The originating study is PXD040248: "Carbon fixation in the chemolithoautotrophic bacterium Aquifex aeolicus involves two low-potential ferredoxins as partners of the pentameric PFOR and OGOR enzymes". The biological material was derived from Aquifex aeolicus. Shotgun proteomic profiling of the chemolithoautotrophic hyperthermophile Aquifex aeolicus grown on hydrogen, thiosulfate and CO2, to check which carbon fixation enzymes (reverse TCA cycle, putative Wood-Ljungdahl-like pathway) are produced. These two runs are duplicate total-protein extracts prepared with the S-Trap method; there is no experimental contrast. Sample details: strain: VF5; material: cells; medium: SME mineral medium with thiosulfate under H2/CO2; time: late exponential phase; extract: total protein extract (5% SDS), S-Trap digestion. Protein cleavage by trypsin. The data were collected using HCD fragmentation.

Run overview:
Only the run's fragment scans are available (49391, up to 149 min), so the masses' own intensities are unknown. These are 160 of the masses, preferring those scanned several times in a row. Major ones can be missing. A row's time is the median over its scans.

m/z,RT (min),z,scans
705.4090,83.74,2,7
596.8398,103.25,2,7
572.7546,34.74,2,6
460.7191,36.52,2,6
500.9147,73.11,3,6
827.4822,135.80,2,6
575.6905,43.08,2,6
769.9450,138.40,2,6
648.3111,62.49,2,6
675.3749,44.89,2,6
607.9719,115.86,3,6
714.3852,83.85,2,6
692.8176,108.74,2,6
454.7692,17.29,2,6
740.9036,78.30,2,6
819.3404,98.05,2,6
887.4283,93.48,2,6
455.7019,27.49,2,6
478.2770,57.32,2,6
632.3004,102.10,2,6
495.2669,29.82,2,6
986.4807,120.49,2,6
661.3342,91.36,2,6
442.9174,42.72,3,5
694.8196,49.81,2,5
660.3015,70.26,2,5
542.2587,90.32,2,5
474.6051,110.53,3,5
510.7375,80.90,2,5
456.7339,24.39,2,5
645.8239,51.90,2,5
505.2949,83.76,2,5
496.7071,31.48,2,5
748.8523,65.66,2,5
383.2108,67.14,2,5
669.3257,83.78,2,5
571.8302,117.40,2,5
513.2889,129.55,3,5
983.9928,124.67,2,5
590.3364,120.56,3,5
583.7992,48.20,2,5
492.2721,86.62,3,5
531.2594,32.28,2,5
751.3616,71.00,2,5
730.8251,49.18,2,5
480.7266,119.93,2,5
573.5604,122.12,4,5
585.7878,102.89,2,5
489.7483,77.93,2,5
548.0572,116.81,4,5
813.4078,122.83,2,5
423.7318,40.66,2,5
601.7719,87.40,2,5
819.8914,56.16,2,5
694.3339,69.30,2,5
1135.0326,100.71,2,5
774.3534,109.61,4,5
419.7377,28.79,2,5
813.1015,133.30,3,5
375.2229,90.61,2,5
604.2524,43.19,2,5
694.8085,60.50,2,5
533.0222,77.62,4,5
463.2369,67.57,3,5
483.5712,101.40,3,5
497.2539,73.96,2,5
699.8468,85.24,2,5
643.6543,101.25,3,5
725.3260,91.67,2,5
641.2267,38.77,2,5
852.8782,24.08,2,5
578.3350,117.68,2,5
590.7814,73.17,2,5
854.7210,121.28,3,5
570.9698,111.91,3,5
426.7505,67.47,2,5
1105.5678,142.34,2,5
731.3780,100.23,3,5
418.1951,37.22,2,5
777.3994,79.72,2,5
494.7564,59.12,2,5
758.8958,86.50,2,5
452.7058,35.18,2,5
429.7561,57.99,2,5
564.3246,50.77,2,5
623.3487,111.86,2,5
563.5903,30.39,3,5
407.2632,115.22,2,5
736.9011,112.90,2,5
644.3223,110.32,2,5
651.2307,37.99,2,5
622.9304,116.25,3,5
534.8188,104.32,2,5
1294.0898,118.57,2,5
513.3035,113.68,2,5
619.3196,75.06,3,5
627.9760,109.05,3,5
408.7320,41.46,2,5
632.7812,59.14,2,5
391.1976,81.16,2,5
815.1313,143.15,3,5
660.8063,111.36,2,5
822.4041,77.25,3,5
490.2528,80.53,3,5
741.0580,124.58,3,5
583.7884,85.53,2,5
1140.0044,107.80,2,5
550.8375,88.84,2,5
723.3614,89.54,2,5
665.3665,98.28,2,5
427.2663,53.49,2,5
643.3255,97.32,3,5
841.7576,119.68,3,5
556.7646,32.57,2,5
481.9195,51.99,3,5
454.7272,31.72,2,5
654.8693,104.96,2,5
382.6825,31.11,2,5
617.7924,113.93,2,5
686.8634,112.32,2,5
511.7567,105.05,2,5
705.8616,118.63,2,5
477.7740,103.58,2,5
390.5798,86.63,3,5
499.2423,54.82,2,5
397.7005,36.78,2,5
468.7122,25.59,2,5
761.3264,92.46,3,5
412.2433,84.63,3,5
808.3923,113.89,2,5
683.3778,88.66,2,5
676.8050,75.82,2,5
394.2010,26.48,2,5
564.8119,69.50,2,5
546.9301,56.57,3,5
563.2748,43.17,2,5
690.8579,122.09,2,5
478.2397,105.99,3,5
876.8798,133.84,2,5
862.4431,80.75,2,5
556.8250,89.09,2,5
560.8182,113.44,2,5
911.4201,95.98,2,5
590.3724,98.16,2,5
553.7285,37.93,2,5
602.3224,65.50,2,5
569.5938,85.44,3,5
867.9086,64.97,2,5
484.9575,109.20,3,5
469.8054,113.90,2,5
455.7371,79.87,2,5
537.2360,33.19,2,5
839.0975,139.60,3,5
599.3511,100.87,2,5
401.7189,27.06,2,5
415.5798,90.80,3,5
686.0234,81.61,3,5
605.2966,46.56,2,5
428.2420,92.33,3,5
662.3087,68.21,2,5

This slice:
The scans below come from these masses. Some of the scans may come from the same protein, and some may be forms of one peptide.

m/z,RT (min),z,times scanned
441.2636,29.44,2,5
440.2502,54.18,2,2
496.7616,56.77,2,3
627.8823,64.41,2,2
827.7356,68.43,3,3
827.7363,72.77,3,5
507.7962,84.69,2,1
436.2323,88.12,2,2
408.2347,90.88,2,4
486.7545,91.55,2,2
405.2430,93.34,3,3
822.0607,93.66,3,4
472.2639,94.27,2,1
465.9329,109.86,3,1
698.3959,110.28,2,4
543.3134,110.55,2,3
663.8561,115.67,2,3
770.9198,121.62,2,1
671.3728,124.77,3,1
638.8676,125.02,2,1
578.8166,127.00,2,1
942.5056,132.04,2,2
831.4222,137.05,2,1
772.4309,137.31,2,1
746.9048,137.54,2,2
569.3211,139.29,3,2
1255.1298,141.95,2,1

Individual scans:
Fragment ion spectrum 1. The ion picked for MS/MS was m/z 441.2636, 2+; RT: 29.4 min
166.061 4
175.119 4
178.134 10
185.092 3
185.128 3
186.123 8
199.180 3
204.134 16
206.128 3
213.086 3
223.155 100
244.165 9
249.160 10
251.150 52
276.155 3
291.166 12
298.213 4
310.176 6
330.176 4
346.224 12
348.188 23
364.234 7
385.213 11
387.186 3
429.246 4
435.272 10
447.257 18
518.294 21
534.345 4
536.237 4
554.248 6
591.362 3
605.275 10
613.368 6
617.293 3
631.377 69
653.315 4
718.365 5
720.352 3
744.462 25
Explained peaks:
y2	204.13
y3	291.17
y4	348.19
y5	447.26
y6	518.29
y7	631.38
y8	744.46
b2	251.15
b3	364.23
b4	435.27
b5	534.35
b6	591.36
y2-H2O	186.12
y4-H2O	330.18
y5-H2O	429.25
y7-H2O	613.37
b3-H2O	346.22
a2	223.16
int(IA)	185.13
int(IIA)	298.21
Proposed peptide: HIIAVGSGK - secure

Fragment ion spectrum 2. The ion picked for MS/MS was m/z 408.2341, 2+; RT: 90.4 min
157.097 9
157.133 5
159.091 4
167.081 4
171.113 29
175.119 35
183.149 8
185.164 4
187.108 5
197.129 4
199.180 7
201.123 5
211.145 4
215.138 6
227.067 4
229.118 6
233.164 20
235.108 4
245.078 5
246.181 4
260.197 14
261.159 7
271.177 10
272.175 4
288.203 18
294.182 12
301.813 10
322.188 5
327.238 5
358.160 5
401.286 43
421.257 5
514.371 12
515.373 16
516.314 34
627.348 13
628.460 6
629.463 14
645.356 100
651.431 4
Explained peaks:
y1	175.12
y2	288.20
y3	401.29
y4	516.31
y5	645.36
b2	171.11
y2-NH3	271.18
y5-H2O	627.35
int(DI-CO)	201.12
int(ED-H2O)	227.07
int(DI)	229.12
int(ED)	245.08
int(LED)	358.16
Proposed peptide: GLEDIIR - secure

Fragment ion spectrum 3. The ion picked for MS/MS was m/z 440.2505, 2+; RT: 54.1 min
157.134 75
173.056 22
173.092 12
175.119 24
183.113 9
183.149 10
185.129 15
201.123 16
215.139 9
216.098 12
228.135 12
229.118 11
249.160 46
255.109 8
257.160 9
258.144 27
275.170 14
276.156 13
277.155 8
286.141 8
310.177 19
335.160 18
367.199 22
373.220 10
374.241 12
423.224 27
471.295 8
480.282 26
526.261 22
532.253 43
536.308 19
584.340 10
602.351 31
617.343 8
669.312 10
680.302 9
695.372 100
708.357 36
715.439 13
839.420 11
Explained peaks:
y2	310.18
y3	367.20
y4	480.28
y6	695.37
b2	185.13
a2	157.13
Proposed peptide: ALSQLGYK - probable

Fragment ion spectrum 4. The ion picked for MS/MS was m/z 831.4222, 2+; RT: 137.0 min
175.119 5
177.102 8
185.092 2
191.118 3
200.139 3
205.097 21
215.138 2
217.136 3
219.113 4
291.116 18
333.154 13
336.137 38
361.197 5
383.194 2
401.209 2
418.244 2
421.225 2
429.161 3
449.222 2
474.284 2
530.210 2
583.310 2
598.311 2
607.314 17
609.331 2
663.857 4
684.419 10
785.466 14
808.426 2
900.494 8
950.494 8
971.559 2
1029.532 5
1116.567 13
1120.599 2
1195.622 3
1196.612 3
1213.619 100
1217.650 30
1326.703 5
Explained peaks:
y1	175.12
y2	361.20
y3	474.28
y5	684.42
y6	785.47
y7	900.49
y8	1029.53
y9	1116.57
y10	1213.62
y10++	607.31
y11	1326.70
y11++	663.86
b2	205.10
b3	336.14
b4	449.22
y10-H2O++	598.31
a2	177.10
a4	421.23
int(PS)	185.09
int(PSED)	429.16
int(PSEDT)	530.21
Proposed peptide: GFMLPSEDTPIIWR - secure

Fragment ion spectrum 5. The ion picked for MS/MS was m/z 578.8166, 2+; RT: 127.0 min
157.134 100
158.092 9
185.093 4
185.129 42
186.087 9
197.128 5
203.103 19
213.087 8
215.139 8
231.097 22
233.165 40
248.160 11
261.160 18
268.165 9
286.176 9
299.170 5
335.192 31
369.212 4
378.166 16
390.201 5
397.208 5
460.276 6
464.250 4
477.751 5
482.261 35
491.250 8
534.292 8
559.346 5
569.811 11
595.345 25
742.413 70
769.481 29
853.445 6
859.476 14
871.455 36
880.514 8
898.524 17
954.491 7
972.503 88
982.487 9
Explained peaks:
y2	248.16
y3	335.19
y4	482.26
y5	595.35
y6	742.41
y7	871.46
y8	972.50
b2	185.13
b3	286.18
y4-H2O	464.25
y7-H2O	853.45
y8-H2O	954.49
y8-H2O++	477.75
y9-H2O++	534.29
b3-H2O	268.17
b4-H2O	397.21
a2	157.13
p-H2O++	569.81
int(LT-H2O)	197.13
int(TE-CO)	203.10
int(TE-H2O)	213.09
int(LT)	215.14
int(TE)	231.10
int(FL-CO)	233.17
int(FL)	261.16
int(TEF)	378.17
int(EFL)	390.20
int(LTEF)	491.25
Proposed peptide: ALTEFLFSTK - secure

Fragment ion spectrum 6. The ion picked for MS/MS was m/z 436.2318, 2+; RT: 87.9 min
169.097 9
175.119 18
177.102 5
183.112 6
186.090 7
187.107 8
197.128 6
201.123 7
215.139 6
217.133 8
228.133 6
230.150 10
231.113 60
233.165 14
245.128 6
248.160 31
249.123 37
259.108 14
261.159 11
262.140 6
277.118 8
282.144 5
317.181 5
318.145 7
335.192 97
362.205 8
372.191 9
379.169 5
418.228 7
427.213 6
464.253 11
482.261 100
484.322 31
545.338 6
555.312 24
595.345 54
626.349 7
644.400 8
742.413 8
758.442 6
Compared with scan 5, the neutral mass is about 285.17 Da lighter. The peaks in common include that scan's y2, y3, y4, y5 and y6.
Explained peaks:
y2	248.16
y3	335.19
y4	482.26
y5	595.35
y6	742.41
b2	277.12
y2-H2O	230.15
y3-H2O	317.18
y4-H2O	464.25
b2-H2O	259.11
b3-H2O	372.19
a2	249.12
a3	362.21
int(FL-CO)	233.17
int(FL)	261.16
Proposed peptide: EFLFSTK - secure

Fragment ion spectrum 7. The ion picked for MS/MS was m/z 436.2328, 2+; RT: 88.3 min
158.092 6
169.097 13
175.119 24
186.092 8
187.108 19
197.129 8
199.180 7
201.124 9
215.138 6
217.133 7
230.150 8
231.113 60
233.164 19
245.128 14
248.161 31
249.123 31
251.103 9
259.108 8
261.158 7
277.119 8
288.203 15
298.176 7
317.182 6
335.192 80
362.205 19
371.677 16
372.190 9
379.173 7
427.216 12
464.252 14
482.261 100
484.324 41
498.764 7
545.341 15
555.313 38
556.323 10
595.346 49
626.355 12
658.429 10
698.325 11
Same precursor as scan 6 and at about the same time. Recurring here: scan 6's b2, y2, y3, y4 and y5.
Explained peaks:
y2	248.16
y3	335.19
y4	482.26
y5	595.35
y5++	298.18
b2	277.12
y2-H2O	230.15
y3-H2O	317.18
y4-H2O	464.25
b2-H2O	259.11
b3-H2O	372.19
a2	249.12
a3	362.21
int(FL-CO)	233.16
int(FL)	261.16
Proposed peptide: EFLFSTK - secure

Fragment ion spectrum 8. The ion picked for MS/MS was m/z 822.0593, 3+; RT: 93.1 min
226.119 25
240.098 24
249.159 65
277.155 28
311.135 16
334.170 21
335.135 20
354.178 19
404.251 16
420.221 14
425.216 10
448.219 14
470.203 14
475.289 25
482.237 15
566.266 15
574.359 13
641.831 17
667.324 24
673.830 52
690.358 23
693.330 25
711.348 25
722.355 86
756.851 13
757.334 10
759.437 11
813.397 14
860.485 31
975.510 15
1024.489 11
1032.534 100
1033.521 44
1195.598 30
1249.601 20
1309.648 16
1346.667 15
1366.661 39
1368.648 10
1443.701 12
Explained peaks:
y5	667.32
y8	1024.49
y10	1249.60
y11++	673.83
y12	1443.70
y12++	722.36
b2	240.10
b3	311.14
y11-CH4SO++	641.83
y12-CH4SO++	690.36
int(PQQ)	354.18
int(PPPQ)	420.22
int(QAPQ)	425.22
int(PQQQ)	482.24
Proposed peptide: [Gln->pyro-Glu]-QQAPQQQQTPPPQTQQPM[Oxidation]FTR - probable

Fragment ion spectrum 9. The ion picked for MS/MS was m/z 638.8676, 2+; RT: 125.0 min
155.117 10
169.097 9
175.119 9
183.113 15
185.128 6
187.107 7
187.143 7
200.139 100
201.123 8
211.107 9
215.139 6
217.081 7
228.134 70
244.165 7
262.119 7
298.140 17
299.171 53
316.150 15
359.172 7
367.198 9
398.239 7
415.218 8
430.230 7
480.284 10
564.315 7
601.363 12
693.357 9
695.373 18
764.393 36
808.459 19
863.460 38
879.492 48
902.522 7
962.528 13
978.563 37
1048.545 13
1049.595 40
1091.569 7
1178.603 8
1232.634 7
Relative to scan 3, this peptide measures about 397.23 Da heavier. The peaks in common include that scan's y3, y4 and y6.
Explained peaks:
y3	367.20
y4	480.28
y6	695.37
y7	808.46
y8	879.49
y9	978.56
y10	1049.60
b2	228.13
b3	299.17
b4	398.24
b2-NH3	211.11
a2	200.14
int(LS-H2O)	183.11
int(LA)	185.13
int(LS)	201.12
Proposed peptide: NLAVALSQLGYK - secure

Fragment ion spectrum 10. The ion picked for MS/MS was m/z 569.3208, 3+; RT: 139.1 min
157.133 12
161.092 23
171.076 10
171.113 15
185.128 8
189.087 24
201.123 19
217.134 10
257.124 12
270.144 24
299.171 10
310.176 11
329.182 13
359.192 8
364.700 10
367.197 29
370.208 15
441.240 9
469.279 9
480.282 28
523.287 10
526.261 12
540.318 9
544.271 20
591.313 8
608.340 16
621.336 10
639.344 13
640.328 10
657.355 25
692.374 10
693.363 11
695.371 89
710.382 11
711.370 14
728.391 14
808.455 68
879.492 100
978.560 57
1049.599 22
Relative to scan 9, the neutral mass is about 429.22 Da heavier. Shared peaks include scan 9's y3, y4, y6, y7, y8, y9 and y10. Moved by the same mass: that scan's b2 to 657.36 (b7 here), b3 to 728.39 (b8 here).
Explained peaks:
y2	310.18
y3	367.20
y4	480.28
y5	608.34
y6	695.37
y7	808.46
y8	879.49
y9	978.56
y10	1049.60
b2	189.09
b4	359.19
b6	544.27
b7	657.36
b8	728.39
y5-NH3	591.31
b2-H2O	171.08
b3-H2O	270.14
b6-H2O	526.26
b7-H2O	639.34
b7-NH3	640.33
b8-H2O	710.38
b8-NH3	711.37
a2	161.09
int(LA-CO)	157.13
int(VA)	171.11
int(LA)	185.13
int(TV)	201.12
int(AAN)	257.12
int(ANL)	299.17
int(LSQ)	329.18
int(AANL)	370.21
Proposed peptide: STVAANLAVALSQLGYK - secure

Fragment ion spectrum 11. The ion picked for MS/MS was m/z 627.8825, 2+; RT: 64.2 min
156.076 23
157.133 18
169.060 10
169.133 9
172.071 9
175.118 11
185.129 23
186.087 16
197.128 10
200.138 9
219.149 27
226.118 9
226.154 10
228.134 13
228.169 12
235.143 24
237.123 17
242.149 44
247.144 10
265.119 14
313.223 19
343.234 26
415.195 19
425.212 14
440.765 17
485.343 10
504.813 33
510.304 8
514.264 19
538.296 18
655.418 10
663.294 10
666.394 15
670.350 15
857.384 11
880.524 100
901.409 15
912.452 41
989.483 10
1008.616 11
Explained peaks:
y3	343.23
y6	655.42
y8	880.52
y8++	440.77
y9	1008.62
y9++	504.81
b2	247.14
y2-H2O	228.17
a2	219.15
int(PQAQ)	425.21
int(PQAQI)	538.30
Proposed peptide: FVKPQAQIPVK - probable

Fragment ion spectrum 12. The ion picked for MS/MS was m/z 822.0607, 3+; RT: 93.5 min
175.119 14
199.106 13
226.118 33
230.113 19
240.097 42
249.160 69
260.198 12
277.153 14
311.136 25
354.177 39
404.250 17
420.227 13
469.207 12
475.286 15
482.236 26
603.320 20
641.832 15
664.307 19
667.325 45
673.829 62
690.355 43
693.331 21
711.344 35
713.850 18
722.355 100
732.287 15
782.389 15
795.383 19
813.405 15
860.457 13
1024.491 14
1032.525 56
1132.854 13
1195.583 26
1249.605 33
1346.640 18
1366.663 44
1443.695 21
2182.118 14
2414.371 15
The same precursor as scan 8 and at about the same time. The peaks in common include that scan's b2, b3, y5, y8, y10, y11++, y12 and y12++.
Explained peaks:
y1	175.12
y5	667.33
y6	795.38
y8	1024.49
y10	1249.61
y11	1346.64
y11++	673.83
y12	1443.70
y12++	722.36
b2	240.10
b3	311.14
b6	664.31
y11-CH4SO++	641.83
y12-CH4SO++	690.36
y12-NH3++	713.85
int(TP)	199.11
int(PQ)	226.12
int(QT)	230.11
int(PQQ)	354.18
int(PPPQ)	420.23
int(PQQQ)	482.24
int(PQQQQT)	711.34
Proposed peptide: [Gln->pyro-Glu]-QQAPQQQQTPPPQTQQPM[Oxidation]FTR - secure

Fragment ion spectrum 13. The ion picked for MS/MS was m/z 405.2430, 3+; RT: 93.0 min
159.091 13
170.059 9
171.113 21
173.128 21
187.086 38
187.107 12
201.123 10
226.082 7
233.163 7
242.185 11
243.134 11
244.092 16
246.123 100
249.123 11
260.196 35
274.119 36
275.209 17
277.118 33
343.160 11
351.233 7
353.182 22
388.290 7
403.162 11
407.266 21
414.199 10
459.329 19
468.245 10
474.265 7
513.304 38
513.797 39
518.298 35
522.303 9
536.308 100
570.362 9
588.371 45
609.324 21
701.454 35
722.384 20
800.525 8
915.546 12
Explained peaks:
y2	275.21
y3	388.29
y4	459.33
y5	588.37
y6	701.45
y6++	351.23
y7	800.53
y8	915.55
y9++	522.30
b2	171.11
b4	414.20
y5-H2O	570.36
y9-H2O++	513.30
y9-NH3++	513.80
b6-NH3	609.32
int(VQD)	343.16
Proposed peptide: AVQDVIEALKK - secure

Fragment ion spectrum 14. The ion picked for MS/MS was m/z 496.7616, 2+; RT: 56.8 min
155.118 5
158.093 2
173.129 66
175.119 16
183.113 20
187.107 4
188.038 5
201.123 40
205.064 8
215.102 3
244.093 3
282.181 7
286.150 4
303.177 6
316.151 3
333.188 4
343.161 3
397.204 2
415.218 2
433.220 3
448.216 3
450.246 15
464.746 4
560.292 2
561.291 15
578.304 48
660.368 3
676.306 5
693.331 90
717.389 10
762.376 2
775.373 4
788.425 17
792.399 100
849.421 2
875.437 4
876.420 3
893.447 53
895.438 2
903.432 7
Explained peaks:
y1	175.12
y2	303.18
y3	450.25
y4	578.30
y5	693.33
y6	792.40
y7	893.45
b2	201.12
b4	415.22
y1-NH3	158.09
y2-NH3	286.15
y3-NH3	433.22
y4-H2O	560.29
y5-NH3	676.31
y6-NH3	775.37
y7-H2O	875.44
y7-NH3	876.42
b2-H2O	183.11
b3-H2O	282.18
b4-H2O	397.20
a2	173.13
int(VD-CO)	187.11
int(VD)	215.10
int(DQ)	244.09
int(TVD)	316.15
int(VDQ)	343.16
Proposed peptide: VTVDQFQR - secure

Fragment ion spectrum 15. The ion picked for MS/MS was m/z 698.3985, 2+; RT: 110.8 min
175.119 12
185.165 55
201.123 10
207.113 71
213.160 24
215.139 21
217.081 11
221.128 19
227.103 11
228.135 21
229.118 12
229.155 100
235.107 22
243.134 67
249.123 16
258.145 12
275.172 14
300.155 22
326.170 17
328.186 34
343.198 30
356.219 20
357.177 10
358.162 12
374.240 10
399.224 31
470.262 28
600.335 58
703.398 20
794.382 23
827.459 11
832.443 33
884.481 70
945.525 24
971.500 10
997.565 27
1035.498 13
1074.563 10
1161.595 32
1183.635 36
Explained peaks:
y2	275.17
y3	374.24
y5	600.34
y7	827.46
y8	884.48
y9	997.57
y11	1183.64
b2	213.16
b3	328.19
b4	399.22
y2-NH3	258.15
a2	185.17
int(IDA)	300.16
int(PEV)	326.17
int(EVQ)	357.18
Proposed peptide: VIDALGNLPEVQK - secure
Further peaks fit a co-eluting peptide: SFSELESLQEVK [z=2] - b2 235.11, y6 703.40, y7 832.44, y8 945.53, y9 1074.56, y10 1161.60

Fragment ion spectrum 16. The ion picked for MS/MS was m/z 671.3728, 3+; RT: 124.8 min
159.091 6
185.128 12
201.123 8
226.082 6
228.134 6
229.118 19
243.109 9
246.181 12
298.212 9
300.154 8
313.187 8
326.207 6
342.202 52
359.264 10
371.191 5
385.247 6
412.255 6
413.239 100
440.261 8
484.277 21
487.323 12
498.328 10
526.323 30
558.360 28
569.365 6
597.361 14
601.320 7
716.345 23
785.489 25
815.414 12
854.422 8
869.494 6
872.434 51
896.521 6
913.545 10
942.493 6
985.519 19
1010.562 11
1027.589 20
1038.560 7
Explained peaks:
y2	246.18
y3	359.26
y4	487.32
y5	558.36
y7	785.49
y8	913.55
y9	1027.59
b5	601.32
b6	716.35
b7	815.41
b8	872.43
b9	985.52
y8-NH3	896.52
y9-NH3	1010.56
b8-H2O	854.42
int(LA)	185.13
int(IN)	228.13
int(NQ)	243.11
int(LAQ)	313.19
int(AQLV)	412.26
Proposed peptide: KETLEDVGINQNLAQLVK - secure

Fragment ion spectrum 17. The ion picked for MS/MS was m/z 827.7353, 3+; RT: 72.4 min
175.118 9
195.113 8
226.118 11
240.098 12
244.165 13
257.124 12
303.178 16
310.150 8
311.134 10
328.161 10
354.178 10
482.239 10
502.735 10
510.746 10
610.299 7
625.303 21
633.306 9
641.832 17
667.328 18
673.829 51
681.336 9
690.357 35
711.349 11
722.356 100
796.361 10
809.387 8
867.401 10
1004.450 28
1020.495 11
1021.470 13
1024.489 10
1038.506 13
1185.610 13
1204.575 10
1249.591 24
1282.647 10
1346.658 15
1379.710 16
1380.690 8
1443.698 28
Compared with scan 12, this peptide measures about 17.02 Da heavier. Shared peaks include scan 12's y1, y5, y8, y10, y11, y11++, y12 and y12++. Shifted by that mass: scan 12's b2 to 257.12, b3 to 328.16, b6 to 681.34.
Explained peaks:
y1	175.12
y5	667.33
y8	1024.49
y10	1249.59
y10++	625.30
y11	1346.66
y11++	673.83
y12	1443.70
y12++	722.36
b2	257.12
b3	328.16
b6	681.34
b7	809.39
b9	1038.51
y11-CH4SO	1282.65
y11-CH4SO++	641.83
y12-CH4SO	1379.71
y12-CH4SO++	690.36
b2-NH3	240.10
b3-H2O	310.15
b3-NH3	311.13
b9-H2O	1020.50
b9-NH3	1021.47
int(PP)	195.11
int(PQ)	226.12
int(PQQ)	354.18
int(PQQQ)	482.24
int(PQQQQ)	610.30
Proposed peptide: QQAPQQQQTPPPQTQQPM[Oxidation]FTR - secure

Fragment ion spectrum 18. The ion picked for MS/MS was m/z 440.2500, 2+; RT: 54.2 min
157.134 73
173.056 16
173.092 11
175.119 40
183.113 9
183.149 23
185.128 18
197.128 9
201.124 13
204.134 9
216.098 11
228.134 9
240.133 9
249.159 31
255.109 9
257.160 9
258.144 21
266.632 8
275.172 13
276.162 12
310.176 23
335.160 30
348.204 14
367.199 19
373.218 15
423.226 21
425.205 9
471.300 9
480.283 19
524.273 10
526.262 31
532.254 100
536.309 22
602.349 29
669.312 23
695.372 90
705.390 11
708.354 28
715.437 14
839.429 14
Same precursor as scan 3 and at about the same time. The peaks in common include that scan's b2, y2, y3, y4 and y6.
Explained peaks:
y2	310.18
y3	367.20
y4	480.28
y6	695.37
b2	185.13
a2	157.13
Proposed peptide: ALSQLGYK - probable

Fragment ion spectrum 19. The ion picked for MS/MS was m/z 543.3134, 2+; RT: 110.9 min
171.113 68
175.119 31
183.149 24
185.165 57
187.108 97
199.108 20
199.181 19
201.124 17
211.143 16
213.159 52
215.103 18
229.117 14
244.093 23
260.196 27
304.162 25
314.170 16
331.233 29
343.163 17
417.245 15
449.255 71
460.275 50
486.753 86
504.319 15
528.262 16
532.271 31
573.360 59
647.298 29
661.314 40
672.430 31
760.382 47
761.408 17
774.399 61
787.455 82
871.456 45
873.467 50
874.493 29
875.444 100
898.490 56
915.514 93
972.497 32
Relative to scan 13, the neutral mass is about 128.09 Da lighter. Recurring here: that scan's b2. Shifted by that mass: scan 13's y3 to 260.20 (y2 here), y4 to 331.23 (y3 here), y5 to 460.28 (y4 here), y6 to 573.36 (y5 here), y7 to 672.43 (y6 here).
Explained peaks:
y2	260.20
y3	331.23
y4	460.28
y5	573.36
y6	672.43
y7	787.46
y8	915.51
b2	171.11
y8-NH3	898.49
y8-H2O++	449.26
int(IEA)	314.17
int(VQD)	343.16
Proposed peptide: AVQDVIEALK - secure
Further peaks fit a co-eluting peptide: VLIIDIDER [z=2] - y1 175.12, b2 213.16, y2 304.16, y4 532.27, y5 647.30, y6 760.38, y7 873.47

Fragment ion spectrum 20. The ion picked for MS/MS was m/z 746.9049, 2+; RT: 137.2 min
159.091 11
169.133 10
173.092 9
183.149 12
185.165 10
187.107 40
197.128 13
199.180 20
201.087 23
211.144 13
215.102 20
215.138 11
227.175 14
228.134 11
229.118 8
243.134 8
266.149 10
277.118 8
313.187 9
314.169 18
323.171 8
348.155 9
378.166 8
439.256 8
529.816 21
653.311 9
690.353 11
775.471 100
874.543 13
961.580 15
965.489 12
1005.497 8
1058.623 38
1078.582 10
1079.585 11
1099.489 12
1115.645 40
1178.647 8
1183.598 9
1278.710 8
Explained peaks:
y7	775.47
y8	874.54
y9	961.58
y10	1058.62
y10++	529.82
y11	1115.65
y12	1278.71
b2	215.10
b3	378.17
a2	187.11
int(VP-CO)	169.13
int(VP)	197.13
int(TL)	215.14
Proposed peptide: DVYGPSVPTLFGLK - probable

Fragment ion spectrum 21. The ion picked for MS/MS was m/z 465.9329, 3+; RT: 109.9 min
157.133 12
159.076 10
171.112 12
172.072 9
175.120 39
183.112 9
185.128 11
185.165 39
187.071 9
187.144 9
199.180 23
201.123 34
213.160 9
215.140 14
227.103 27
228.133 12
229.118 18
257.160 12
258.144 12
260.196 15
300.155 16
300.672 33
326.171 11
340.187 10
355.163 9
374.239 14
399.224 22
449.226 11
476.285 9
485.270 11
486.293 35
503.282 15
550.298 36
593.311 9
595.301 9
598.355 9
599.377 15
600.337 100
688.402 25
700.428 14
Same neutral mass as scan 15, at another charge. Recurring here: that scan's b2, b4, y3 and y5.
Explained peaks:
y3	374.24
y4	503.28
y5	600.34
y5++	300.67
b2	213.16
b4	399.22
y2-H2O	257.16
y2-NH3	258.14
y4-H2O	485.27
a2	185.17
int(IDA)	300.16
int(PEV)	326.17
int(LPE)	340.19
Proposed peptide: VIDALGNLPEVQK - probable

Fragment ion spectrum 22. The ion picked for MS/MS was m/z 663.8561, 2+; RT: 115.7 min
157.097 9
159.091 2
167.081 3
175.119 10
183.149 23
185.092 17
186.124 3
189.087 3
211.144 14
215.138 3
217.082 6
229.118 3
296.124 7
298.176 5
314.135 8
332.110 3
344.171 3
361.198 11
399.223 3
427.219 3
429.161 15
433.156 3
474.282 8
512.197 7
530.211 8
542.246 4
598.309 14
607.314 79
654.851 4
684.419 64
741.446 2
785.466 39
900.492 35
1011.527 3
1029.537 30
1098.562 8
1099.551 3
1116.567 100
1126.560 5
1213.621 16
Against scan 4, this peptide measures about 335.13 Da lighter. Recurring here: scan 4's y3, y5, y6, y7, y8, y9, y10 and y10++.
Explained peaks:
y1	175.12
y2	361.20
y3	474.28
y5	684.42
y6	785.47
y7	900.49
y8	1029.54
y9	1116.57
y10	1213.62
y10++	607.31
b2	211.14
b3	298.18
b4	427.22
b5	542.25
y2-NH3	344.17
y8-H2O	1011.53
y9-H2O	1098.56
y9-NH3	1099.55
y10-H2O++	598.31
a2	183.15
a4	399.22
p-H2O++	654.85
int(PS-CO)	157.10
int(PS-H2O)	167.08
int(PS)	185.09
int(SE-CO)	189.09
int(SE)	217.08
int(PSE-H2O)	296.12
int(PSE)	314.14
int(SED)	332.11
int(PSED)	429.16
int(SEDT)	433.16
int(PSEDT)	530.21
immonium W	159.09
Proposed peptide: LPSEDTPIIWR - secure

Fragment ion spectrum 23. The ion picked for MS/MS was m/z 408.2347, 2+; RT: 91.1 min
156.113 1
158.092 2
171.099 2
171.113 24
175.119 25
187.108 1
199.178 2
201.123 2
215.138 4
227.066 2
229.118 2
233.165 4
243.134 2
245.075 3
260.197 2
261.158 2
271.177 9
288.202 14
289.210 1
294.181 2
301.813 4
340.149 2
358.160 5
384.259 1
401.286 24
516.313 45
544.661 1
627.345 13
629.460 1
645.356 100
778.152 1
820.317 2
The same precursor as scan 2. Recurring here: that scan's b2, y1, y2, y3, y4 and y5.
Explained peaks:
y1	175.12
y2	288.20
y3	401.29
y4	516.31
y5	645.36
b2	171.11
y1-NH3	158.09
y2-NH3	271.18
y3-NH3	384.26
y5-H2O	627.35
int(DI-CO)	201.12
int(LE-CO)	215.14
int(ED-H2O)	227.07
int(DI)	229.12
int(LE)	243.13
int(ED)	245.08
int(LED-H2O)	340.15
int(LED)	358.16
Proposed peptide: GLEDIIR - secure

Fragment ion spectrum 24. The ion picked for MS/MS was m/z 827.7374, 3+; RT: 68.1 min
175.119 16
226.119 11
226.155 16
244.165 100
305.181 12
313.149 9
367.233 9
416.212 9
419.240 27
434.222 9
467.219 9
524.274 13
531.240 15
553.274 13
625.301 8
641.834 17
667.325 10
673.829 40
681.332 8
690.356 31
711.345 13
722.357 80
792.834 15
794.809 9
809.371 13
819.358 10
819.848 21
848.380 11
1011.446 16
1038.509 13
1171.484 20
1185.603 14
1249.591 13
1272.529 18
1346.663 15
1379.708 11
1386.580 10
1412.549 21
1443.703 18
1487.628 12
The same precursor as scan 17, but 4 min earlier. Recurring here: scan 17's y1, y5, y10, y10++, y11, y11++, y12 and y12++.
Explained peaks:
y1	175.12
y5	667.33
y10	1249.59
y10++	625.30
y11	1346.66
y11++	673.83
y12	1443.70
y12++	722.36
b5	553.27
b6	681.33
b9	1038.51
y10-CH4SO	1185.60
y11-CH4SO++	641.83
y12-CH4SO	1379.71
y12-CH4SO++	690.36
int(PQQQQT)	711.35
Proposed peptide: QQAPQQQQTPPPQTQQPM[Oxidation]FTR - probable

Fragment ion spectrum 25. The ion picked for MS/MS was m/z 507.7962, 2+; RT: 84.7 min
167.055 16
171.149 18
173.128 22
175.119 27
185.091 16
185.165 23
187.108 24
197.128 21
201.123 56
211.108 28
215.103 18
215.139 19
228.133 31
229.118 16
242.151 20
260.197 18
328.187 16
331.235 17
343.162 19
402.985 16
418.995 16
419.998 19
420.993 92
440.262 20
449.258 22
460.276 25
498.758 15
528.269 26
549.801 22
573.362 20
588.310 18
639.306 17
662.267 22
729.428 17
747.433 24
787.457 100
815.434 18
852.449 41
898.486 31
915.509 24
Compared with scan 19, this peptide measures about 71.03 Da lighter. Recurring here: scan 19's y2, y3, y4, y5, y7 and y8.
Explained peaks:
y2	260.20
y3	331.24
y4	460.28
y5	573.36
y7	787.46
y8	915.51
b2	228.13
b3	343.16
y8-NH3	898.49
y8-H2O++	449.26
b2-NH3	211.11
int(DVI)	328.19
Proposed peptide: VQDVIEALK - secure

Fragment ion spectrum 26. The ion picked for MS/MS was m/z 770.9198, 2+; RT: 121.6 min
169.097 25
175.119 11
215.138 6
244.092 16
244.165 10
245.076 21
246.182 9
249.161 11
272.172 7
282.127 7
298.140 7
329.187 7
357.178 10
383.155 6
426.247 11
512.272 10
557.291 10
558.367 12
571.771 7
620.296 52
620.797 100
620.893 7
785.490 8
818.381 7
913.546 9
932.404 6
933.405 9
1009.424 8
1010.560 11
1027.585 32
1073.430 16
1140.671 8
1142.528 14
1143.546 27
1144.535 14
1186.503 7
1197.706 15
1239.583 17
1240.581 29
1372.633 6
Compared with scan 16, the neutral mass is about 471.27 Da lighter. Recurring here: scan 16's y2, y5, y7, y8 and y9. Moved by the same mass: scan 16's b6 to 245.08 (b2 here).
Explained peaks:
y2	246.18
y5	558.37
y7	785.49
y8	913.55
y9	1027.59
y10	1140.67
y11	1197.71
b2	245.08
y9-NH3	1010.56
b4-H2O	383.16
Proposed peptide: EDVGINQNLAQLVK - secure

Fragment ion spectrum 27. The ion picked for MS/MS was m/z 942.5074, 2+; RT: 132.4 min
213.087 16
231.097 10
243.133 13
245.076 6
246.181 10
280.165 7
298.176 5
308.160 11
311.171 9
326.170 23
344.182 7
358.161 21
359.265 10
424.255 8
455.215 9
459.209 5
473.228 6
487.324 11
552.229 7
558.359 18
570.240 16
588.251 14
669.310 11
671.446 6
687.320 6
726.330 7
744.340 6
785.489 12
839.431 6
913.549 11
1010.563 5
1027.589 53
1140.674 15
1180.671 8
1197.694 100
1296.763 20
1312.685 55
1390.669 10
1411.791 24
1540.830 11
Compared with scan 16, this peptide measures about 128.10 Da lighter. Recurring here: scan 16's y2, y3, y4, y5, y7, y8 and y9. Shifted by that mass: that scan's b5 to 473.23 (b4 here), b6 to 588.25 (b5 here), b7 to 687.32 (b6 here), b8 to 744.34 (b7 here).
Explained peaks:
y2	246.18
y3	359.27
y4	487.32
y5	558.36
y6	671.45
y7	785.49
y8	913.55
y9	1027.59
y10	1140.67
y11	1197.69
y12	1296.76
y13	1411.79
y14	1540.83
b2	231.10
b3	344.18
b4	473.23
b5	588.25
b6	687.32
b7	744.34
y9-NH3	1010.56
y11-NH3	1180.67
b2-H2O	213.09
b3-H2O	326.17
b4-H2O	455.22
b5-H2O	570.24
b6-H2O	669.31
b7-H2O	726.33
int(LE)	243.13
int(ED)	245.08
int(LED)	358.16
int(TLED)	459.21
Proposed peptide: ETLEDVGINQNLAQLVK - secure

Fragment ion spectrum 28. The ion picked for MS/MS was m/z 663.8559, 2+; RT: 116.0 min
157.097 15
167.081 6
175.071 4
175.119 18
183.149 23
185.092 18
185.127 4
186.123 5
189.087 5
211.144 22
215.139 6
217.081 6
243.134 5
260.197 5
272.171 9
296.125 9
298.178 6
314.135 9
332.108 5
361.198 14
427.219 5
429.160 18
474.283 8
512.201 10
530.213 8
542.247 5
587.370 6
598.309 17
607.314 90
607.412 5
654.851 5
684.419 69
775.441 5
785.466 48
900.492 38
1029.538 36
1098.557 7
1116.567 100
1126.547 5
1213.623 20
Same precursor as scan 22 and at about the same time. The peaks in common include that scan's y3, y5, y6, y7, y8, y9, y10 and y10++.
Explained peaks:
y1	175.12
y2	361.20
y3	474.28
y4	587.37
y5	684.42
y6	785.47
y7	900.49
y8	1029.54
y9	1116.57
y10	1213.62
y10++	607.31
b2	211.14
b3	298.18
b4	427.22
b5	542.25
y9-H2O	1098.56
y10-H2O++	598.31
a2	183.15
p-H2O++	654.85
int(PS-CO)	157.10
int(PS-H2O)	167.08
int(PS)	185.09
int(SE-CO)	189.09
int(SE)	217.08
int(PSE-H2O)	296.13
int(PSE)	314.14
int(SED)	332.11
int(PSED)	429.16
int(PSEDT)	530.21
Proposed peptide: LPSEDTPIIWR - secure

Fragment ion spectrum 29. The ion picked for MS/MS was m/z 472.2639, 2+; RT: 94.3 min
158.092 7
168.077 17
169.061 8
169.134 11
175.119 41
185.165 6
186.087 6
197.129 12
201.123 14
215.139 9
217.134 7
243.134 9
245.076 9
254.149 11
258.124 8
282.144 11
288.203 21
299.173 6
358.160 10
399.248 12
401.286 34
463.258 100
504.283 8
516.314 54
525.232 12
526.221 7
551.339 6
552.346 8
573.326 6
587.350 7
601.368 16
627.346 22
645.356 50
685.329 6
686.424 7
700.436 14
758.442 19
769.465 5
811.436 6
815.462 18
Against scan 23, the neutral mass is about 128.06 Da heavier. The peaks in common include scan 23's y1, y2, y3, y4 and y5. Shifted by that mass: scan 23's b2 to 299.17 (b3 here).
Explained peaks:
y1	175.12
y2	288.20
y3	401.29
y4	516.31
y5	645.36
y6	758.44
y7	815.46
b2	186.09
b3	299.17
y5-H2O	627.35
b2-H2O	168.08
b2-NH3	169.06
b3-NH3	282.14
b5-H2O	525.23
a2	158.09
p-H2O++	463.26
int(LE-CO)	215.14
int(LE)	243.13
int(ED)	245.08
int(LED)	358.16
Proposed peptide: QGLEDIIR - secure

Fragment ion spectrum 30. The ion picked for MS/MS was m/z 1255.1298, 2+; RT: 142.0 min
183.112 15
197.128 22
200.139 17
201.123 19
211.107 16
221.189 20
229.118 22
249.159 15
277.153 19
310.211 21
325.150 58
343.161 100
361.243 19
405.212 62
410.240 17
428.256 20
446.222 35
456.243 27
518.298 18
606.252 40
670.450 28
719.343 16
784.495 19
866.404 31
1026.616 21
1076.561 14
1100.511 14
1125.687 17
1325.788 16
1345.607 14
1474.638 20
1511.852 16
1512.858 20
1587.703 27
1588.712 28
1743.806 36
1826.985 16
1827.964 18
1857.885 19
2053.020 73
Explained peaks:
y4	446.22
y5	606.25
y6	719.34
y7	866.40
y9	1100.51
y11	1345.61
y12	1474.64
y13	1587.70
y15	1743.81
y18	2053.02
b2	229.12
b3	343.16
b4	456.24
b2-H2O	211.11
b3-H2O	325.15
a2	201.12
int(PV)	197.13
int(IPV)	310.21
y13 M+1	1588.71
Proposed peptide: EVNIPVLGVIENMAYFIC[Carbamidomethyl]PSDK via the M+1 peak - secure

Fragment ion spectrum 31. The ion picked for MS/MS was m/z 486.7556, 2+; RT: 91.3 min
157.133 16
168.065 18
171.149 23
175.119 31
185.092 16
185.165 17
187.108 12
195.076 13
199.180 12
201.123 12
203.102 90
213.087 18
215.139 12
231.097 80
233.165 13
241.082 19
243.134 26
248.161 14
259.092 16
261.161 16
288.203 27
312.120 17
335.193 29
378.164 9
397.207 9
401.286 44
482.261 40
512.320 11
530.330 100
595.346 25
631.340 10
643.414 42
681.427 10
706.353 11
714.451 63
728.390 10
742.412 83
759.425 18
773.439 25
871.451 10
Compared with scan 7, this peptide measures about 101.05 Da heavier. The peaks in common include that scan's y2, y3, y4 and y5. Moved by the same mass: that scan's b2 to 378.16 (b3 here).
Explained peaks:
y2	248.16
y3	335.19
y4	482.26
y5	595.35
y6	742.41
y7	871.45
b2	231.10
b3	378.16
b2-H2O	213.09
a2	203.10
Proposed peptide: TEFLFSTK - secure

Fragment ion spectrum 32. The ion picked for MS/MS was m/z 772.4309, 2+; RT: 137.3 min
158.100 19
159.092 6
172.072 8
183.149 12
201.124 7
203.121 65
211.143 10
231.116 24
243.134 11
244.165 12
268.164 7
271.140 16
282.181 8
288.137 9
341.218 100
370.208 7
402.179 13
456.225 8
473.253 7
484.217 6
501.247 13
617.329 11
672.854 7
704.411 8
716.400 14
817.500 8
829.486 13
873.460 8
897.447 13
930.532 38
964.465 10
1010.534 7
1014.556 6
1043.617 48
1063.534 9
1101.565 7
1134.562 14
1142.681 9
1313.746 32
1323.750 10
Explained peaks:
y2	244.17
y3	341.22
y5	617.33
y6	716.40
y7	829.49
y8	930.53
y9	1043.62
y10	1142.68
y12	1313.75
b2	231.12
b3	288.14
b4	402.18
b5	501.25
b5-NH3	484.22
a2	203.12
a5	473.25
int(GN)	172.07
int(VGN)	271.14
int(VGNV)	370.21
Proposed peptide: MVGNVLTIVFEPPK - secure

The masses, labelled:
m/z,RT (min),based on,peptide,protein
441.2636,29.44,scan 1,HIIAVGSGK,mrp
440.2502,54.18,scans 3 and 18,ALSQLGYK,mrp
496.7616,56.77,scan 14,VTVDQFQR,mrp
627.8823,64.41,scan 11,FVKPQAQIPVK,mrp
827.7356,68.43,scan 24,QQAPQQQQTPPPQTQQPM[Oxidation]FTR,mrp
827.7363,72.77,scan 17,QQAPQQQQTPPPQTQQPM[Oxidation]FTR,mrp
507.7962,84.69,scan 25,VQDVIEALK,mrp
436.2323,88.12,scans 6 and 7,EFLFSTK,mrp
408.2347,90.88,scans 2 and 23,GLEDIIR,mrp
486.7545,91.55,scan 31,TEFLFSTK,mrp
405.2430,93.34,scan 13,AVQDVIEALKK,mrp
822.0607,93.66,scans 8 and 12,[Gln->pyro-Glu]-QQAPQQQQTPPPQTQQPM[Oxidation]FTR,mrp
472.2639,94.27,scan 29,QGLEDIIR,mrp
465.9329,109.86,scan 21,VIDALGNLPEVQK,mrp
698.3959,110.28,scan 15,VIDALGNLPEVQK,mrp
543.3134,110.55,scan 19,AVQDVIEALK,mrp
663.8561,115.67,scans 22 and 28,LPSEDTPIIWR,mrp
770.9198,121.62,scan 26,EDVGINQNLAQLVK,mrp
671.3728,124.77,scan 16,KETLEDVGINQNLAQLVK,mrp
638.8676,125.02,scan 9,NLAVALSQLGYK,mrp
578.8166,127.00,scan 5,ALTEFLFSTK,mrp
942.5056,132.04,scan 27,ETLEDVGINQNLAQLVK,mrp
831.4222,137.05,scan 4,GFMLPSEDTPIIWR,mrp
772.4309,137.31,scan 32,MVGNVLTIVFEPPK,mrp
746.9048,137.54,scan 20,DVYGPSVPTLFGLK,mrp
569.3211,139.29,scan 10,STVAANLAVALSQLGYK,mrp
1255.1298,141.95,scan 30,EVNIPVLGVIENMAYFIC[Carbamidomethyl]PSDK via the M+1 peak,mrp

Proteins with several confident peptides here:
- Scans 1, 2, 3, 4, 5, 6, 7, 8, 9, 10, 11, 12, 13, 14, 15, 16, 17, 18, 19, 20, 21, 22, 23, 24, 25, 26, 27, 28, 29, 30, 31 and 32: 24 peptides of Iron-sulfur cluster carrier protein (mrp, O66946). These scans cover residues 2-29, 33-54, 57-69, 74-105, 113-121, 127-143, 150-163, 167-174, 189-202, 209-218 and 272-293 of its 364 residues.